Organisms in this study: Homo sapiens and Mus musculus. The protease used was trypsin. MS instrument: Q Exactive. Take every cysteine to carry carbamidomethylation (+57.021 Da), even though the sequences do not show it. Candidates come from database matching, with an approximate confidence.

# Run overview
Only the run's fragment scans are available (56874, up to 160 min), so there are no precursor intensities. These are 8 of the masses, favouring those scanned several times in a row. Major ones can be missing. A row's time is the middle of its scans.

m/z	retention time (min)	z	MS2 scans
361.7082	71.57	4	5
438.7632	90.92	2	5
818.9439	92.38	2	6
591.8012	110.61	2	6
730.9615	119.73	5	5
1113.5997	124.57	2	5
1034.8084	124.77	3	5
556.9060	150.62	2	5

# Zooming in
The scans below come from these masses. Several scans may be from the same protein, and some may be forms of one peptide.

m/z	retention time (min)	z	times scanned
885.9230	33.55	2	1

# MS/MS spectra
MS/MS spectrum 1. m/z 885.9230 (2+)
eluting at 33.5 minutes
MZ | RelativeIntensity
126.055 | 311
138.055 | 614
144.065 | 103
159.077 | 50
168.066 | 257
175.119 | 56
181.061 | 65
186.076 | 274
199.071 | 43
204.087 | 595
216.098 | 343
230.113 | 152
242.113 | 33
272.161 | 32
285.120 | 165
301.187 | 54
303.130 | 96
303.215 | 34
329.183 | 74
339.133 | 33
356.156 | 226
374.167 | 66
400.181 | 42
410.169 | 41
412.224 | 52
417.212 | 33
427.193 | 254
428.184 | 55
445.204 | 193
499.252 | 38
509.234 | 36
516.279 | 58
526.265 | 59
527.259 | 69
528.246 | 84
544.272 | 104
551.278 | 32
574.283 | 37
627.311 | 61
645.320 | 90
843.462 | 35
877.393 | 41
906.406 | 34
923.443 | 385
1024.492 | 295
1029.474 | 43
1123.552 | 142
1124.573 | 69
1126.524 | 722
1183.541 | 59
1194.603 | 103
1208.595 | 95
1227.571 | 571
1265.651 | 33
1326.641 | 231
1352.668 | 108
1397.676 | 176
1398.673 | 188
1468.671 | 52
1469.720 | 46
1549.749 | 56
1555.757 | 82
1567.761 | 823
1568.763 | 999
Peak assignments:
ion	m/z
y1	175.12
y5	551.28
y9	923.44
y10	1024.49
y11	1123.55
y12	1194.60
y14	1352.67
b2	216.10
b3	303.13
b4	374.17
b5	445.20
b6	544.27
b7	645.32
b2-NH3	199.07
b3-H2O	285.12
b4-H2O	356.16
b5-H2O	427.19
b6-H2O	526.27
b7-H2O	627.31
a5	417.21
a6	516.28
HexNAc fragment oxonium	138.06
HexNAc fragment oxonium	144.07
HexNAc-2H2O oxonium	168.07
HexNAc-H2O oxonium	186.08
HexNAc oxonium	204.09
Y0	1567.76
internal SA	159.08
internal SAA	230.11
internal AVT	272.16
internal SAAV	329.18
Y0 isotope	1568.76
Best candidate: SQSAAVTPSSTTSSTR + O-linked sugar of composition HexNAc1 (+203.079 Da) (site open) - 90%

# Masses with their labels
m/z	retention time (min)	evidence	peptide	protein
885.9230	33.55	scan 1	SQSAAVTPSSTTSSTR + O-linked sugar of composition HexNAc1 (+203.079 Da) (site open)	ADRM1